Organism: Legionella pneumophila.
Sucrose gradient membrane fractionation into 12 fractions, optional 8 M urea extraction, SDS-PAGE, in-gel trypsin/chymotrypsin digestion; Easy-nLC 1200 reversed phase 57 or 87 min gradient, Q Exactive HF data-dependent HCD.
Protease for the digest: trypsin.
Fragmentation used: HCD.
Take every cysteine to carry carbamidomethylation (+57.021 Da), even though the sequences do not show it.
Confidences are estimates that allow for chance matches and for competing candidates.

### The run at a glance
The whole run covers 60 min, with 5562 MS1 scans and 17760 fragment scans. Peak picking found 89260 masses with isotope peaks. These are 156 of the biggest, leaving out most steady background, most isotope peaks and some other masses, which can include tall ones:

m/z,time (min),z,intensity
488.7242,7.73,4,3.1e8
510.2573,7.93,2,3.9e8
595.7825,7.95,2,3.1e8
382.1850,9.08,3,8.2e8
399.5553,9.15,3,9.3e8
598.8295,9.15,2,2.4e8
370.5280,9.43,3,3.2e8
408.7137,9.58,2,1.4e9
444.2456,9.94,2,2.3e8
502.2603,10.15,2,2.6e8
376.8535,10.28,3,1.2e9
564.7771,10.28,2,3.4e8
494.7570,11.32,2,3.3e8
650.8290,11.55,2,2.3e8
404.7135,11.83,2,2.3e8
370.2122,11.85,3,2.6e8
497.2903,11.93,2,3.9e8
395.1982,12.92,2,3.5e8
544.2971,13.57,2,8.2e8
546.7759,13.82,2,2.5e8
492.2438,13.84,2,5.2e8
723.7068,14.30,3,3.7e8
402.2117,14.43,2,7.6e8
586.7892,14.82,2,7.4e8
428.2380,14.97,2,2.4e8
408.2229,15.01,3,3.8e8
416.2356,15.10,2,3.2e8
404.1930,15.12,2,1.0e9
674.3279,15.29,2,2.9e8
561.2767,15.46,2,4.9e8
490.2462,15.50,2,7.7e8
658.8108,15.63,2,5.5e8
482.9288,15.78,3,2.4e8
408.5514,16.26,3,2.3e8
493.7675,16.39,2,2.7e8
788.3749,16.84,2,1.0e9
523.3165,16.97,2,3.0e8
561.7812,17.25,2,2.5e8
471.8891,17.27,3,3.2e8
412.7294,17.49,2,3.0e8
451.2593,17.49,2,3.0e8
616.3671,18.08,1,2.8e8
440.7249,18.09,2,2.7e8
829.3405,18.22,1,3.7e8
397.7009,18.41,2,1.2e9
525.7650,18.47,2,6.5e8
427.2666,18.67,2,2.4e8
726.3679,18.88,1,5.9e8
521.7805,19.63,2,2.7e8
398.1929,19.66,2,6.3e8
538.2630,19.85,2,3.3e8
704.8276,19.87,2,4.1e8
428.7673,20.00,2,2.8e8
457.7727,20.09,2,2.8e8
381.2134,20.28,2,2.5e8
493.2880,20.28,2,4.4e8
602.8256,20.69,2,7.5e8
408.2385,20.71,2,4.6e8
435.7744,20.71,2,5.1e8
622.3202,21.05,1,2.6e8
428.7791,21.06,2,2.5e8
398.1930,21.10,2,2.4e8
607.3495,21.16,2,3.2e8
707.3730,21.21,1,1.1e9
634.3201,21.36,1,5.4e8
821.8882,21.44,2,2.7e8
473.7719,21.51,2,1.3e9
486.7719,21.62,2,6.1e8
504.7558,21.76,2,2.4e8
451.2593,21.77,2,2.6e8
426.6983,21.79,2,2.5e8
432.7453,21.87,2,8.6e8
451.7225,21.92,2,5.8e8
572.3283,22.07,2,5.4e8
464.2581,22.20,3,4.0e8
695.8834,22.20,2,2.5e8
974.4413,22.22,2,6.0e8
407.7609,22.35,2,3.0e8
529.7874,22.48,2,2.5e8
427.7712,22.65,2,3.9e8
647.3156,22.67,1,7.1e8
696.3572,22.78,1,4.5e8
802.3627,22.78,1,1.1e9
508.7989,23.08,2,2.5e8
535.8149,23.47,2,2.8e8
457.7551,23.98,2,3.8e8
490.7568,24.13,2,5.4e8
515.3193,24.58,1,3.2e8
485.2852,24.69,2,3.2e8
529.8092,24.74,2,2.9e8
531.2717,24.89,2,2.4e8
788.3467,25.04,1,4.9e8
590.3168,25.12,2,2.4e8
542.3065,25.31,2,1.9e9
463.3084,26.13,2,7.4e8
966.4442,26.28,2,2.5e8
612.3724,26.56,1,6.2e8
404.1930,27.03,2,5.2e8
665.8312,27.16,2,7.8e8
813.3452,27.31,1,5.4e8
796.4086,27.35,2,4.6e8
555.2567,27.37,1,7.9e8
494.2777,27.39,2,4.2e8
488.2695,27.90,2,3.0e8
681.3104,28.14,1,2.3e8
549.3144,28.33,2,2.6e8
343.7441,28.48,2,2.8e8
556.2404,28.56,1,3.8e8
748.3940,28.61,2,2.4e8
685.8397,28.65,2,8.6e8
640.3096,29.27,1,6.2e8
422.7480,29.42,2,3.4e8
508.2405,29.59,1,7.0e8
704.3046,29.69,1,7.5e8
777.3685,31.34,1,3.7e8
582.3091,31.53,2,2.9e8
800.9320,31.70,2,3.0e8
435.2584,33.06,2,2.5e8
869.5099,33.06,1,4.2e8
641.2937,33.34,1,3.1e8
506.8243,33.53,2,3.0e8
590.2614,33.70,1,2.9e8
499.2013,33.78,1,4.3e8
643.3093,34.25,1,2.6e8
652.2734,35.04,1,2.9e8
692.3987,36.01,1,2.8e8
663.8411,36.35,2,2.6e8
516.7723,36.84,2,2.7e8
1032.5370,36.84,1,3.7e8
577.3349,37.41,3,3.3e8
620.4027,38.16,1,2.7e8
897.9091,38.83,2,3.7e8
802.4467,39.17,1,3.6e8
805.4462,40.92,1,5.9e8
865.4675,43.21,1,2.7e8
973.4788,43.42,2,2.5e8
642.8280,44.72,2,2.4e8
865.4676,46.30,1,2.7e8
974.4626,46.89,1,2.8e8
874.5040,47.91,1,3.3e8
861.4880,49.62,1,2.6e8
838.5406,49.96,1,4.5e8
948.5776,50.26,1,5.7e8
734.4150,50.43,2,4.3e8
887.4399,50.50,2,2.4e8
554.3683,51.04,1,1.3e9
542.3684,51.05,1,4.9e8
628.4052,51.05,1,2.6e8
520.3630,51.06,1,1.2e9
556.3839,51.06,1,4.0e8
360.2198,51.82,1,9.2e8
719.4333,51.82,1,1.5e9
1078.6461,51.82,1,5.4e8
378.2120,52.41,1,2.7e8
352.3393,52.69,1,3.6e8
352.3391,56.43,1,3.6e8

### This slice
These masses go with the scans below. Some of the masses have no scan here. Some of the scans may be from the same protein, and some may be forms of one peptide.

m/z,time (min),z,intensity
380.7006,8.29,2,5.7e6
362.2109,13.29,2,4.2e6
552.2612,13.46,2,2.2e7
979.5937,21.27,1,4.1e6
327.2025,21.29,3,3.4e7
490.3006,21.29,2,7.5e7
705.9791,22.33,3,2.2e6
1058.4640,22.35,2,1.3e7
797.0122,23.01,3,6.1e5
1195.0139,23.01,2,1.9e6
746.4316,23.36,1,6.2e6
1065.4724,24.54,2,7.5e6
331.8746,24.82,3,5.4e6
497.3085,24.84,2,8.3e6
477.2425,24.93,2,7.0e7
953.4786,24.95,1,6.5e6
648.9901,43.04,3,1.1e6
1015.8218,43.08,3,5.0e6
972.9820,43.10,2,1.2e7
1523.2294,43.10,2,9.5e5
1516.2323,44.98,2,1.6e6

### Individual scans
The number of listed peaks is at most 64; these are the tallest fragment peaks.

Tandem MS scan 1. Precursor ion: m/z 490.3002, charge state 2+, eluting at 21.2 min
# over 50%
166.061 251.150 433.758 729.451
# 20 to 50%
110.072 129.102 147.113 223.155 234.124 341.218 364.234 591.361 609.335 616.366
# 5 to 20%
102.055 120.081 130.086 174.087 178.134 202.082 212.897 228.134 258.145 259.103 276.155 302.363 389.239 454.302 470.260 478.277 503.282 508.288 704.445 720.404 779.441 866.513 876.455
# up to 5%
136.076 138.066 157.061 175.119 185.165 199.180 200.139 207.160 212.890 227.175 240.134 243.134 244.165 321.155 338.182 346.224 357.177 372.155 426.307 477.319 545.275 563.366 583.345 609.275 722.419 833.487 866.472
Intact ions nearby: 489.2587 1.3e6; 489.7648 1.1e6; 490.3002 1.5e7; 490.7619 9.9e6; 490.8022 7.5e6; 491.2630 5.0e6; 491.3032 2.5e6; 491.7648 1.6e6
Ions assigned: 147.113 is y1 | 276.155 is y2 | 389.239 is y3 | 503.282 is y4 | 616.366 is y5 | 729.451 is y6 | 866.513 is y7 | 433.758 is y7++ | 251.150 is b2 | 364.234 is b3 | 477.319 is b4 | 591.361 is b5 | 704.445 is b6 | 833.487 is b7 | 129.102 is y1-H2O | 130.086 is y1-NH3 | 258.145 is y2-H2O | 346.224 is b3-H2O | 223.155 is a2 | 563.366 is a5 | 199.180 is int II-CO | 200.139 is int IN-CO | 227.175 is int II | 228.134 is int IN | 243.134 is int LE | 341.218 is int IIN | 357.177 is int NLE | 454.302 is int IINL | 470.260 is int INLE | 478.277 is int HIIN | 102.055 is Imm-E | 110.072 is Imm-H
Sequence: IHIINLEK (99%)
From: Small ribosomal subunit protein uS2 (rpsB, Q5ZUS8)

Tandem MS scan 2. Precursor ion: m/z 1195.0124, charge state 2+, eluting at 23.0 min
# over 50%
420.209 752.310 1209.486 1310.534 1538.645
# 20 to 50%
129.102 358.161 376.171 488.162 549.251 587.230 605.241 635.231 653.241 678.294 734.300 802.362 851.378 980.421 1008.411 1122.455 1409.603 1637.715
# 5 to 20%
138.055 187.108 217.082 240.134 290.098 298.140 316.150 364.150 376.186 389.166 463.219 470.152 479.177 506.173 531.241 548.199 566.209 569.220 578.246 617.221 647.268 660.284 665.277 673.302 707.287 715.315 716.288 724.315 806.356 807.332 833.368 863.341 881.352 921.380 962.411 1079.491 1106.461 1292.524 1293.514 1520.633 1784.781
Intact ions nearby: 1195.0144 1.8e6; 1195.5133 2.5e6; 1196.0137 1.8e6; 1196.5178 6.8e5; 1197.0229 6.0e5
Ions assigned: 420.209 is y4 | 549.251 is y5 | 678.294 is y6 | 807.332 is y7 | 921.380 is y8 | 1008.411 is y9 | 1122.455 is y10 | 1209.486 is y11 | 1310.534 is y12 | 1409.603 is y13 | 1538.645 is y14 | 1637.715 is y15 | 1784.781 is y16 | 187.108 is b2 | 389.166 is b4 | 605.241 is b6 | 752.310 is b7 | 851.378 is b8 | 980.421 is b9 | 1079.491 is b10 | 531.241 is y5-H2O | 660.284 is y6-H2O | 1292.524 is y12-H2O | 1293.514 is y12-NH3 | 1520.633 is y14-H2O | 587.230 is b6-H2O | 734.300 is b7-H2O | 833.368 is b8-H2O | 962.411 is b9-H2O | 724.315 is a7 | 217.082 is int SE | 290.098 is int SSD | 364.150 is int SEF | 376.186 is int EFV | 463.219 is int SEFV | 479.177 is int DSEF
Sequence: VSSDSEFVEVTSNSNEEEKSGE (98%)
From: Small ribosomal subunit protein uS2 (rpsB, Q5ZUS8)

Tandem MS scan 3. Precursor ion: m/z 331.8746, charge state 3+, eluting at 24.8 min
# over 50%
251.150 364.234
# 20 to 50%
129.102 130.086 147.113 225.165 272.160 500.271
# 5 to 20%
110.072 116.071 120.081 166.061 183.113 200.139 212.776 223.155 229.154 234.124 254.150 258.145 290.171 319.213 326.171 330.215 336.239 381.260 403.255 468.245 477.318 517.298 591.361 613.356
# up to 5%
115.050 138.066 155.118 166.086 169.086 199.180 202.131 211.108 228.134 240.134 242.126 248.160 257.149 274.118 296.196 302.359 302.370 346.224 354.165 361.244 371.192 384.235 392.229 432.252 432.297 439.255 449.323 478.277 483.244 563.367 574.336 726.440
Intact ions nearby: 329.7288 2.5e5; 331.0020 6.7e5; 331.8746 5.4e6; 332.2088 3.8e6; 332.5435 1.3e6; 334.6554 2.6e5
Relative to scan 1, the neutral mass is about 14.02 Da heavier. Shared peaks include scan 1's b2, b3, b4, b5 and y1. Shifted by that mass: scan 1's y2 to 290.171, y3 to 403.255, y4 to 517.298.
Ions assigned: 147.113 is y1 | 290.171 is y2 | 403.255 is y3 | 202.131 is y3++ | 517.298 is y4 | 251.150 is b2 | 364.234 is b3 | 477.318 is b4 | 591.361 is b5 | 129.102 is y1-H2O | 130.086 is y1-NH3 | 272.160 is y2-H2O | 500.271 is y4-NH3 | 613.356 is y5-NH3 | 726.440 is y6-NH3 | 432.252 is y7-NH3++ | 346.224 is b3-H2O | 574.336 is b5-NH3 | 223.155 is a2 | 336.239 is a3 | 449.323 is a4 | 563.367 is a5 | 200.139 is int IN-CO | 228.134 is int IN | 229.154 is int LE[+14.0157]-CO | 257.149 is int LE[+14.0157] | 371.192 is int NLE[+14.0157] | 478.277 is int HIIN | 110.072 is Imm-H
Sequence: IHIINLE[+14.0157]K (90%)
From: Small ribosomal subunit protein uS2 (rpsB, Q5ZUS8)

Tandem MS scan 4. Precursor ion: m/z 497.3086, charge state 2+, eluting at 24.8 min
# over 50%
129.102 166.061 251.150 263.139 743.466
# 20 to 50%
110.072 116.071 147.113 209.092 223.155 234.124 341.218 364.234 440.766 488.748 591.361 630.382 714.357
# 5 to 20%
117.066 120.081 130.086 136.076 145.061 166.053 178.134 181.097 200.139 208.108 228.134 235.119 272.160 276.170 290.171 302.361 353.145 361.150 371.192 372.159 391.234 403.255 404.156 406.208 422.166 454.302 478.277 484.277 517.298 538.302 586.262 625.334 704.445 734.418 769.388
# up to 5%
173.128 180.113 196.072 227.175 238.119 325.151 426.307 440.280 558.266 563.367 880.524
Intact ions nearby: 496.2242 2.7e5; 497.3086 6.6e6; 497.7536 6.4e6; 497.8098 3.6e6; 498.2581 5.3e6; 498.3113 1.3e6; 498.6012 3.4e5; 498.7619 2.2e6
The same neutral mass as scan 3, at another charge and at about the same time. The peaks in common include that scan's b2, b3, b5, y1, y2, y3 and y4.
Ions assigned: 147.113 is y1 | 290.171 is y2 | 403.255 is y3 | 517.298 is y4 | 630.382 is y5 | 743.466 is y6 | 880.524 is y7 | 440.766 is y7++ | 251.150 is b2 | 364.234 is b3 | 591.361 is b5 | 704.445 is b6 | 129.102 is y1-H2O | 130.086 is y1-NH3 | 272.160 is y2-H2O | 223.155 is a2 | 563.367 is a5 | 341.218 is int IIN | 371.192 is int NLE[+14.0157] | 454.302 is int IINL | 478.277 is int HIIN | 484.277 is int INLE[+14.0157] | 110.072 is Imm-H
Sequence: IHIINLE[+14.0157]K (90%)
From: Small ribosomal subunit protein uS2 (rpsB, Q5ZUS8)

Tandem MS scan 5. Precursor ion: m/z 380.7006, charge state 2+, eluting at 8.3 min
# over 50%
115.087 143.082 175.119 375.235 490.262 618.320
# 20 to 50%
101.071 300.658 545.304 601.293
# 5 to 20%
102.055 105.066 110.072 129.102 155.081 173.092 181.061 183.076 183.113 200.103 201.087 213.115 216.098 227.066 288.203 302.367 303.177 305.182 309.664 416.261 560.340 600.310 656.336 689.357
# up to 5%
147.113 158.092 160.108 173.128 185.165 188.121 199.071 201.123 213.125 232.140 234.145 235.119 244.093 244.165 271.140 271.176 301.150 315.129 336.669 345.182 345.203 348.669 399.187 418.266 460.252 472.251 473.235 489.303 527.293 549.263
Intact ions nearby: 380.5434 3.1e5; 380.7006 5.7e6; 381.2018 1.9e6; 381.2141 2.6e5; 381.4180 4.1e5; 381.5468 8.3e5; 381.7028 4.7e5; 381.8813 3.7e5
Ions assigned: 175.119 is y1 | 288.203 is y2 | 375.235 is y3 | 490.262 is y4 | 618.320 is y5 | 309.664 is y5++ | 689.357 is y6 | 345.182 is y6++ | 143.082 is b2 | 271.140 is b3 | 158.092 is y1-NH3 | 271.176 is y2-NH3 | 472.251 is y4-H2O | 473.235 is y4-NH3 | 600.310 is y5-H2O | 601.293 is y5-NH3 | 300.658 is y5-H2O++ | 301.150 is y5-NH3++ | 336.669 is y6-NH3++ | 115.087 is a2 | 173.128 is int SI-CO | 183.113 is int SI-H2O | 200.103 is int AQ | 201.123 is int SI | 216.098 is int QD-CO | 244.093 is int QD | 315.129 is int AQD | 101.071 is Imm-Q
Sequence: AAQDSIR (99%)
From: Small ribosomal subunit protein uS2 (rpsB, Q5ZUS8)

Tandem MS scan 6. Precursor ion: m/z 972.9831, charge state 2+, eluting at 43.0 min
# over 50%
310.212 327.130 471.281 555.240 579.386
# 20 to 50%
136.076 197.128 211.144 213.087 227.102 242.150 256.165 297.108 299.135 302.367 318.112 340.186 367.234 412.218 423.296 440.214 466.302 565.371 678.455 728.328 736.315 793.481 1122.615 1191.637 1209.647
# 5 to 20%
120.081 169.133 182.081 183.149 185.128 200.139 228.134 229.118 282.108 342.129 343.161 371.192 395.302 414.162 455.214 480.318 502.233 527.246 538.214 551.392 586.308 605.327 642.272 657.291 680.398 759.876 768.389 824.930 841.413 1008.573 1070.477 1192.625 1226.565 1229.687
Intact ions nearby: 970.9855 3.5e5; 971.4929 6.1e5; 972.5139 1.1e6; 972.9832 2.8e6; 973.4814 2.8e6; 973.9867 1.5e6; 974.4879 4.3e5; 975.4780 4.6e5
Ions assigned: 182.081 is y1 | 297.108 is y2 | 736.315 is y6 | 211.144 is b2 | 310.212 is b3 | 423.296 is b4 | 480.318 is b5 | 579.386 is b6 | 678.455 is b7 | 793.481 is b8 | 1008.573 is b10 | 1122.615 is b11 | 1209.647 is b12 | 1191.637 is b12-H2O | 1192.625 is b12-NH3 | 183.149 is a2 | 395.302 is a4 | 551.392 is a6 | 256.165 is int GVV | 299.135 is int NSP | 327.130 is int PDN | 343.161 is int DNI | 367.234 is int PVIG | 371.192 is int GVVD | 414.162 is int NSPD | 440.214 is int PDNI | 466.302 is int PVIGV | 555.240 is int PDNID | 565.371 is int PVIGVV | 136.076 is Imm-Y
Sequence: IPVIGVVDTNNSPDNIDY (99%)
From: Small ribosomal subunit protein uS2 (rpsB, Q5ZUS8)

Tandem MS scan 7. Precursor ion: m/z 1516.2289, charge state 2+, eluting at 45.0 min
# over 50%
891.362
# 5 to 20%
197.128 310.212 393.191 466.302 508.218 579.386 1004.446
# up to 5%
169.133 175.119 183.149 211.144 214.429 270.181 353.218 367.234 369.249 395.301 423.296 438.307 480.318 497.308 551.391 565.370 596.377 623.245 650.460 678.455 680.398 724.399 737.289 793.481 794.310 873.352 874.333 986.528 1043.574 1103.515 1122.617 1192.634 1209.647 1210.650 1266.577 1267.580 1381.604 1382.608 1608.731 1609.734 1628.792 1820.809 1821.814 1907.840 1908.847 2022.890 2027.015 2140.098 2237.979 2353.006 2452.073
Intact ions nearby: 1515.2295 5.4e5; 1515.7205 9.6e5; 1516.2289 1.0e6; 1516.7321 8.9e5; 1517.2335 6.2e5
Ions assigned: 175.119 is y1 | 393.191 is y3 | 508.218 is y4 | 623.245 is y5 | 737.289 is y6 | 794.310 is y7 | 891.362 is y8 | 1004.446 is y9 | 1103.515 is y10 | 1266.577 is y11 | 1381.604 is y12 | 2237.979 is y20 | 2353.006 is y21 | 2452.073 is y22 | 211.144 is b2 | 310.212 is b3 | 423.296 is b4 | 480.318 is b5 | 579.386 is b6 | 678.455 is b7 | 793.481 is b8 | 1122.617 is b11 | 1209.647 is b12 | 2140.098 is b20 | 873.352 is y8-H2O | 874.333 is y8-NH3 | 183.149 is a2 | 395.301 is a4 | 551.391 is a6 | 650.460 is a7 | 169.133 is int PV-CO | 197.128 is int PV | 270.181 is int VIG | 367.234 is int PVIG | 369.249 is int VIGV | 466.302 is int PVIGV | 565.370 is int PVIGVV | 1210.650 is b12 isotope | 1267.580 is y11 isotope | 1382.608 is y12 isotope
Sequence: IPVIGVVDTNNSPDN[+0.9840]IDYVIPGNDDSMR via the M+1 peak (55%); or IPVIGVVDTNN[+0.9840]SPDNIDYVIPGNDDSMR via the M+1 peak (15%); or IPVIGVVDTN[+0.9840]NSPDNIDYVIPGNDDSMR via the M+1 peak (10%); or IPVIGVVDTNNSPDNIDYVIPGNDDSMR via the M+2 peak (5%)
Either deamidation, or the instrument picked a heavier isotope.
From: Small ribosomal subunit protein uS2 (rpsB, Q5ZUS8)

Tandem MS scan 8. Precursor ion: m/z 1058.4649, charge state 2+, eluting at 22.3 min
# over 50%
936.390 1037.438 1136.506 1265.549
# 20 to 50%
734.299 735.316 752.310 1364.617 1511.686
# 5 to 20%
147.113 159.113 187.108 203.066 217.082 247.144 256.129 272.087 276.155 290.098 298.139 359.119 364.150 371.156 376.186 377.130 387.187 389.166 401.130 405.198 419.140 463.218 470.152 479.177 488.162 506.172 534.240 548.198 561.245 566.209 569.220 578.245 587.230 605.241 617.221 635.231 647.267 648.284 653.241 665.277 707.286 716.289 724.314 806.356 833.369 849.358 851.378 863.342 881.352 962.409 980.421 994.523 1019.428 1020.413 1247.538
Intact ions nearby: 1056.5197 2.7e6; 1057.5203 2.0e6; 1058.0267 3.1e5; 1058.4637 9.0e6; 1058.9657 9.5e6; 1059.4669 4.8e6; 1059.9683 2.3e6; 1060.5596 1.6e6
Relative to scan 2, the neutral mass is about 273.10 Da lighter. Shared peaks include scan 2's b2, b4, b6, b7, b8 and b9. Shifted by that mass: scan 2's y4 to 147.113 (y1 here), y5 to 276.155 (y2 here), y6 to 405.198 (y3 here), y7 to 534.240 (y4 here), y8 to 648.284 (y5 here).
Ions assigned: 147.113 is y1 | 276.155 is y2 | 405.198 is y3 | 534.240 is y4 | 648.284 is y5 | 735.316 is y6 | 849.358 is y7 | 936.390 is y8 | 1037.438 is y9 | 1136.506 is y10 | 1265.549 is y11 | 1364.617 is y12 | 1511.686 is y13 | 187.108 is b2 | 389.166 is b4 | 605.241 is b6 | 752.310 is b7 | 851.378 is b8 | 980.421 is b9 | 387.187 is y3-H2O | 1019.428 is y9-H2O | 1020.413 is y9-NH3 | 1247.538 is y11-H2O | 256.129 is b3-H2O | 371.156 is b4-H2O | 587.230 is b6-H2O | 734.299 is b7-H2O | 833.369 is b8-H2O | 962.409 is b9-H2O | 159.113 is a2 | 724.314 is a7 | 203.066 is int SD | 217.082 is int SE | 247.144 is int FV | 272.087 is int SSD-H2O | 290.098 is int SSD | 364.150 is int SEF | 376.186 is int EFV | 377.130 is int SSDS | 419.140 is int SDSE | 463.218 is int SEFV | 479.177 is int DSEF
Sequence: VSSDSEFVEVTSNSNEEEK (99%)
From: Small ribosomal subunit protein uS2 (rpsB, Q5ZUS8)

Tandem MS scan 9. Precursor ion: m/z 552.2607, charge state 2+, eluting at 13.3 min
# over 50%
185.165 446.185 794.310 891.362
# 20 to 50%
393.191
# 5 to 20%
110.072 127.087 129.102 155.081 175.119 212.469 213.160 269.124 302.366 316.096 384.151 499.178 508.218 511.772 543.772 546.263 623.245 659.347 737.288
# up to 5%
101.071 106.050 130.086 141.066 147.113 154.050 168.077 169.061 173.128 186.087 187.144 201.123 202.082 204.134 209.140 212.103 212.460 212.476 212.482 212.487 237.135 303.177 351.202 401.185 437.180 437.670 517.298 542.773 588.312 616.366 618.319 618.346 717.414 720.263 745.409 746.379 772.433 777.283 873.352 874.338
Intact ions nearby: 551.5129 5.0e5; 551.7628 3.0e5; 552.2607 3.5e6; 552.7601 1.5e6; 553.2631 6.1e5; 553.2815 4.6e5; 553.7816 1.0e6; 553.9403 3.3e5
Ions assigned: 175.119 is y1 | 393.191 is y3 | 508.218 is y4 | 623.245 is y5 | 737.288 is y6 | 794.310 is y7 | 891.362 is y8 | 446.185 is y8++ | 213.160 is b2 | 720.263 is y6-NH3 | 777.283 is y7-NH3 | 873.352 is y8-H2O | 874.338 is y8-NH3 | 437.180 is y8-H2O++ | 437.670 is y8-NH3++ | 185.165 is a2 | 127.087 is int PG-CO | 155.081 is int PG | 269.124 is int PGN | 384.151 is int PGND | 499.178 is int PGNDD
Sequence: VIPGNDDSMR (99%)
From: Small ribosomal subunit protein uS2 (rpsB, Q5ZUS8)

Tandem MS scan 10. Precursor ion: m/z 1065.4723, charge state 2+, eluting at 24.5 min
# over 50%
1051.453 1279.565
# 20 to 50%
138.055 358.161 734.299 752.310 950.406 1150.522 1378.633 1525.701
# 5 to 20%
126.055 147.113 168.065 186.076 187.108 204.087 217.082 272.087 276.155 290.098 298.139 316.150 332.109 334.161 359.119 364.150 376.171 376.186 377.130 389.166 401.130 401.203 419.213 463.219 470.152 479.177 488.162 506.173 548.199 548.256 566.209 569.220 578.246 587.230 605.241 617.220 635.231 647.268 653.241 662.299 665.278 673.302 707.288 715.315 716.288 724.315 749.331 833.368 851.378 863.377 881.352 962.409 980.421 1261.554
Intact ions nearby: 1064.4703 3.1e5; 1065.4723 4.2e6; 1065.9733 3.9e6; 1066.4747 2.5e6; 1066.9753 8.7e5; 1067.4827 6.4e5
Relative to scan 8, this peptide measures about 14.01 Da heavier. Recurring here: that scan's b2, b4, b6, b7, b8, b9, y1 and y2. Moved by the same mass: scan 8's y3 to 419.213, y4 to 548.256, y5 to 662.299, y6 to 749.331, y7 to 863.377.
Ions assigned: 147.113 is y1 | 276.155 is y2 | 419.213 is y3 | 548.256 is y4 | 662.299 is y5 | 749.331 is y6 | 863.377 is y7 | 950.406 is y8 | 1051.453 is y9 | 1150.522 is y10 | 1279.565 is y11 | 1378.633 is y12 | 1525.701 is y13 | 187.108 is b2 | 389.166 is b4 | 605.241 is b6 | 752.310 is b7 | 851.378 is b8 | 980.421 is b9 | 401.203 is y3-H2O | 1261.554 is y11-H2O | 587.230 is b6-H2O | 734.299 is b7-H2O | 833.368 is b8-H2O | 962.409 is b9-H2O | 724.315 is a7 | 217.082 is int SE | 272.087 is int SSD-H2O | 290.098 is int SSD | 332.109 is int DSE | 364.150 is int SEF | 376.186 is int EFV | 377.130 is int SSDS | 463.219 is int SEFV | 479.177 is int DSEF
Sequence: VSSDSEFVEVTSNSNEE[+14.0157]EK (85%); or something unlisted (15%)
From: Small ribosomal subunit protein uS2 (rpsB, Q5ZUS8)

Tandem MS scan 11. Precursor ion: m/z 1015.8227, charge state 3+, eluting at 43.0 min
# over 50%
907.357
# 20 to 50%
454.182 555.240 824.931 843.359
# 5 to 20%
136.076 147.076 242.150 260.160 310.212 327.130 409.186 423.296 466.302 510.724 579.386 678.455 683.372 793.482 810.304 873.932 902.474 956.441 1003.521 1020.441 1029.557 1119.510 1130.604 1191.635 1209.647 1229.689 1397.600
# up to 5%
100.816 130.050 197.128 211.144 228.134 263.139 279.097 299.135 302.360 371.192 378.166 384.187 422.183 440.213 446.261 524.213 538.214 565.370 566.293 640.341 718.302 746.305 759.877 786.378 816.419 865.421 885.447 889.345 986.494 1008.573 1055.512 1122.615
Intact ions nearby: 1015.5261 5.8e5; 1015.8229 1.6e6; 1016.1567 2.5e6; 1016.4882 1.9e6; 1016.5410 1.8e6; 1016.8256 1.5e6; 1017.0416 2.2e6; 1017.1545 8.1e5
Compared with scan 6, this peptide measures about 1100.49 Da heavier. The two peak together, so the shorter may have broken off the longer in the ion source. Recurring here: that scan's b3, b4, b6, b7, b8, b10, b11 and b12. Moved by the same mass: scan 6's y2 to 1397.600 (y12 here).
Ions assigned: 409.186 is y3 | 524.213 is y4 | 810.304 is y7 | 907.357 is y8 | 454.182 is y8++ | 1020.441 is y9 | 510.724 is y9++ | 1119.510 is y10 | 1397.600 is y12 | 211.144 is b2 | 310.212 is b3 | 423.296 is b4 | 579.386 is b6 | 678.455 is b7 | 793.482 is b8 | 1008.573 is b10 | 1122.615 is b11 | 1209.647 is b12 | 746.305 is y7-CH4SO | 843.359 is y8-CH4SO | 889.345 is y8-H2O | 422.183 is y8-CH4SO++ | 956.441 is y9-CH4SO | 1055.512 is y10-CH4SO | 1191.635 is b12-H2O | 197.128 is int PV | 228.134 is int NI | 263.139 is int YV | 279.097 is int DY | 299.135 is int NSP | 327.130 is int PDN | 371.192 is int GVVD | 378.166 is int DYV | 440.213 is int PDNI | 466.302 is int PVIGV | 555.240 is int PDNID | 565.370 is int PVIGVV | 718.302 is int PDNIDY | 136.076 is Imm-Y
Sequence: IPVIGVVDTNNSPDNIDYVIPGNDDSM[+15.9949]R (99%)
From: Small ribosomal subunit protein uS2 (rpsB, Q5ZUS8)

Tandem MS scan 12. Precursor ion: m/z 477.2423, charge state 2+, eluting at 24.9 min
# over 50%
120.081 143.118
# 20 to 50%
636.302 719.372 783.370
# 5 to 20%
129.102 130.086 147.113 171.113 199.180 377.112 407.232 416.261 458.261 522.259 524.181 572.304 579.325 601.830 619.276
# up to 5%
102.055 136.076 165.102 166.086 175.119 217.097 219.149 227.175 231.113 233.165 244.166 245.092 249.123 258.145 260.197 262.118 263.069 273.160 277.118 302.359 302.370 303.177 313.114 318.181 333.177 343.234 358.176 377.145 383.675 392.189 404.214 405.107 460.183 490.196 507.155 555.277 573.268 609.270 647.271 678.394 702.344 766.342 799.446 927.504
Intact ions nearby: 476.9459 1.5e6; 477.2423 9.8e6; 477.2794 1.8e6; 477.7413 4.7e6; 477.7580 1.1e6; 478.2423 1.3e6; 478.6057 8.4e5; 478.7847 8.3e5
Ions assigned: 147.113 is y1 | 260.197 is y2 | 407.232 is y3 | 522.259 is y4 | 636.302 is y5 | 783.370 is y6 | 392.189 is y6++ | 171.113 is b2 | 318.181 is b3 | 129.102 is y1-H2O | 130.086 is y1-NH3 | 343.234 is y3-CH4SO | 458.261 is y4-CH4SO | 572.304 is y5-CH4SO | 619.276 is y5-NH3 | 719.372 is y6-CH4SO | 766.342 is y6-NH3 | 383.675 is y6-NH3++ | 143.118 is a2 | 262.118 is int FN | 263.069 is int DM[+15.9949] | 377.112 is int NDM[+15.9949] | 377.145 is int FND | 490.196 is int NDM[+15.9949]I | 524.181 is int FNDM[+15.9949] | 120.081 is Imm-F
Sequence: GLFNDM[+15.9949]IK (99%)
From: Small ribosomal subunit protein uS2 (rpsB, Q5ZUS8)

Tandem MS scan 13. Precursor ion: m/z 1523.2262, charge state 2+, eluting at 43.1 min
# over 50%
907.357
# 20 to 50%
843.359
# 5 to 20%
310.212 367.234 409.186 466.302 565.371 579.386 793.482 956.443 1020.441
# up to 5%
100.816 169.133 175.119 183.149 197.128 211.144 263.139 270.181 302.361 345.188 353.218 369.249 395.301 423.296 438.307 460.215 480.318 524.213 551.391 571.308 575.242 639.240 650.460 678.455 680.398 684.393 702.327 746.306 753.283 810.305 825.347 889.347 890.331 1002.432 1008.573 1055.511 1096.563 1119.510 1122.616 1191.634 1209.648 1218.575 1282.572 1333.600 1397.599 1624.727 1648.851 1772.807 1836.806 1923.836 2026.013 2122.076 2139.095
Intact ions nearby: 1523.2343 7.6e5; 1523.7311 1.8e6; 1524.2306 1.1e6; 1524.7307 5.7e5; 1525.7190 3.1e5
Same neutral mass as scan 11, in a different charge state and at about the same time. Shared peaks include that scan's b12, y3, y4, y7, y8, y9, y10 and y12.
Ions assigned: 175.119 is y1 | 409.186 is y3 | 524.213 is y4 | 639.240 is y5 | 753.283 is y6 | 810.305 is y7 | 907.357 is y8 | 1020.441 is y9 | 1119.510 is y10 | 1282.572 is y11 | 1397.599 is y12 | 1624.727 is y14 | 1836.806 is y16 | 1923.836 is y17 | 211.144 is b2 | 310.212 is b3 | 423.296 is b4 | 480.318 is b5 | 579.386 is b6 | 678.455 is b7 | 793.482 is b8 | 1008.573 is b10 | 1122.616 is b11 | 1209.648 is b12 | 1648.851 is b16 | 2026.013 is b19 | 2139.095 is b20 | 345.188 is y3-CH4SO | 460.215 is y4-CH4SO | 575.242 is y5-CH4SO | 746.306 is y7-CH4SO | 843.359 is y8-CH4SO | 889.347 is y8-H2O | 890.331 is y8-NH3 | 956.443 is y9-CH4SO | 1002.432 is y9-H2O | 1055.511 is y10-CH4SO | 1218.575 is y11-CH4SO | 1333.600 is y12-CH4SO | 1772.807 is y16-CH4SO | 1191.634 is b12-H2O | 2122.076 is b20-NH3 | 183.149 is a2 | 395.301 is a4 | 551.391 is a6 | 650.460 is a7 | 169.133 is int PV-CO | 197.128 is int PV | 263.139 is int YV | 270.181 is int VIG | 367.234 is int PVIG | 369.249 is int VIGV | 466.302 is int PVIGV | 565.371 is int PVIGVV
Sequence: IPVIGVVDTNNSPDNIDYVIPGNDDSM[+15.9949]R (99%)
From: Small ribosomal subunit protein uS2 (rpsB, Q5ZUS8)

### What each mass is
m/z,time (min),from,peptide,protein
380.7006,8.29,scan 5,AAQDSIR,rpsB
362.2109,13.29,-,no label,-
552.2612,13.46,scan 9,VIPGNDDSMR,rpsB
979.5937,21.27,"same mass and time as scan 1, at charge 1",IHIINLEK,rpsB
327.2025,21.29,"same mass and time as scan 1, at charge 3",IHIINLEK,rpsB
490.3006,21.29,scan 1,IHIINLEK,rpsB
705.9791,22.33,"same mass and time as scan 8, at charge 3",VSSDSEFVEVTSNSNEEEK,rpsB
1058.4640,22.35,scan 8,VSSDSEFVEVTSNSNEEEK,rpsB
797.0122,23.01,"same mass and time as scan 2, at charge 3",VSSDSEFVEVTSNSNEEEKSGE,rpsB
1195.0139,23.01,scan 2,VSSDSEFVEVTSNSNEEEKSGE,rpsB
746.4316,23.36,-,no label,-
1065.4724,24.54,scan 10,VSSDSEFVEVTSNSNEE[+14.0157]EK,rpsB
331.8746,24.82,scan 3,IHIINLE[+14.0157]K,rpsB
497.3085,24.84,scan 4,IHIINLE[+14.0157]K,rpsB
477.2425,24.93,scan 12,GLFNDM[+15.9949]IK,rpsB
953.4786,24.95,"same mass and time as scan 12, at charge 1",GLFNDM[+15.9949]IK,rpsB
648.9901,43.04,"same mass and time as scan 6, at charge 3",IPVIGVVDTNNSPDNIDY,rpsB
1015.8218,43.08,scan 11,IPVIGVVDTNNSPDNIDYVIPGNDDSM[+15.9949]R,rpsB
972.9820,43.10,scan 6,IPVIGVVDTNNSPDNIDY,rpsB
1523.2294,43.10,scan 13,IPVIGVVDTNNSPDNIDYVIPGNDDSM[+15.9949]R,rpsB
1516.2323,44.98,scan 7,IPVIGVVDTNNSPDN[+0.9840]IDYVIPGNDDSMR via the M+1 peak (uncertain),rpsB

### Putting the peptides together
- Scans 1, 2, 3, 4, 5, 6, 7, 8, 9, 10, 11, 12 and 13: 8 peptides of Small ribosomal subunit protein uS2 (rpsB, Q5ZUS8). These scans cover residues 38-45, 75-81, 124-131, 181-208 and 233-254 of its 254 residues.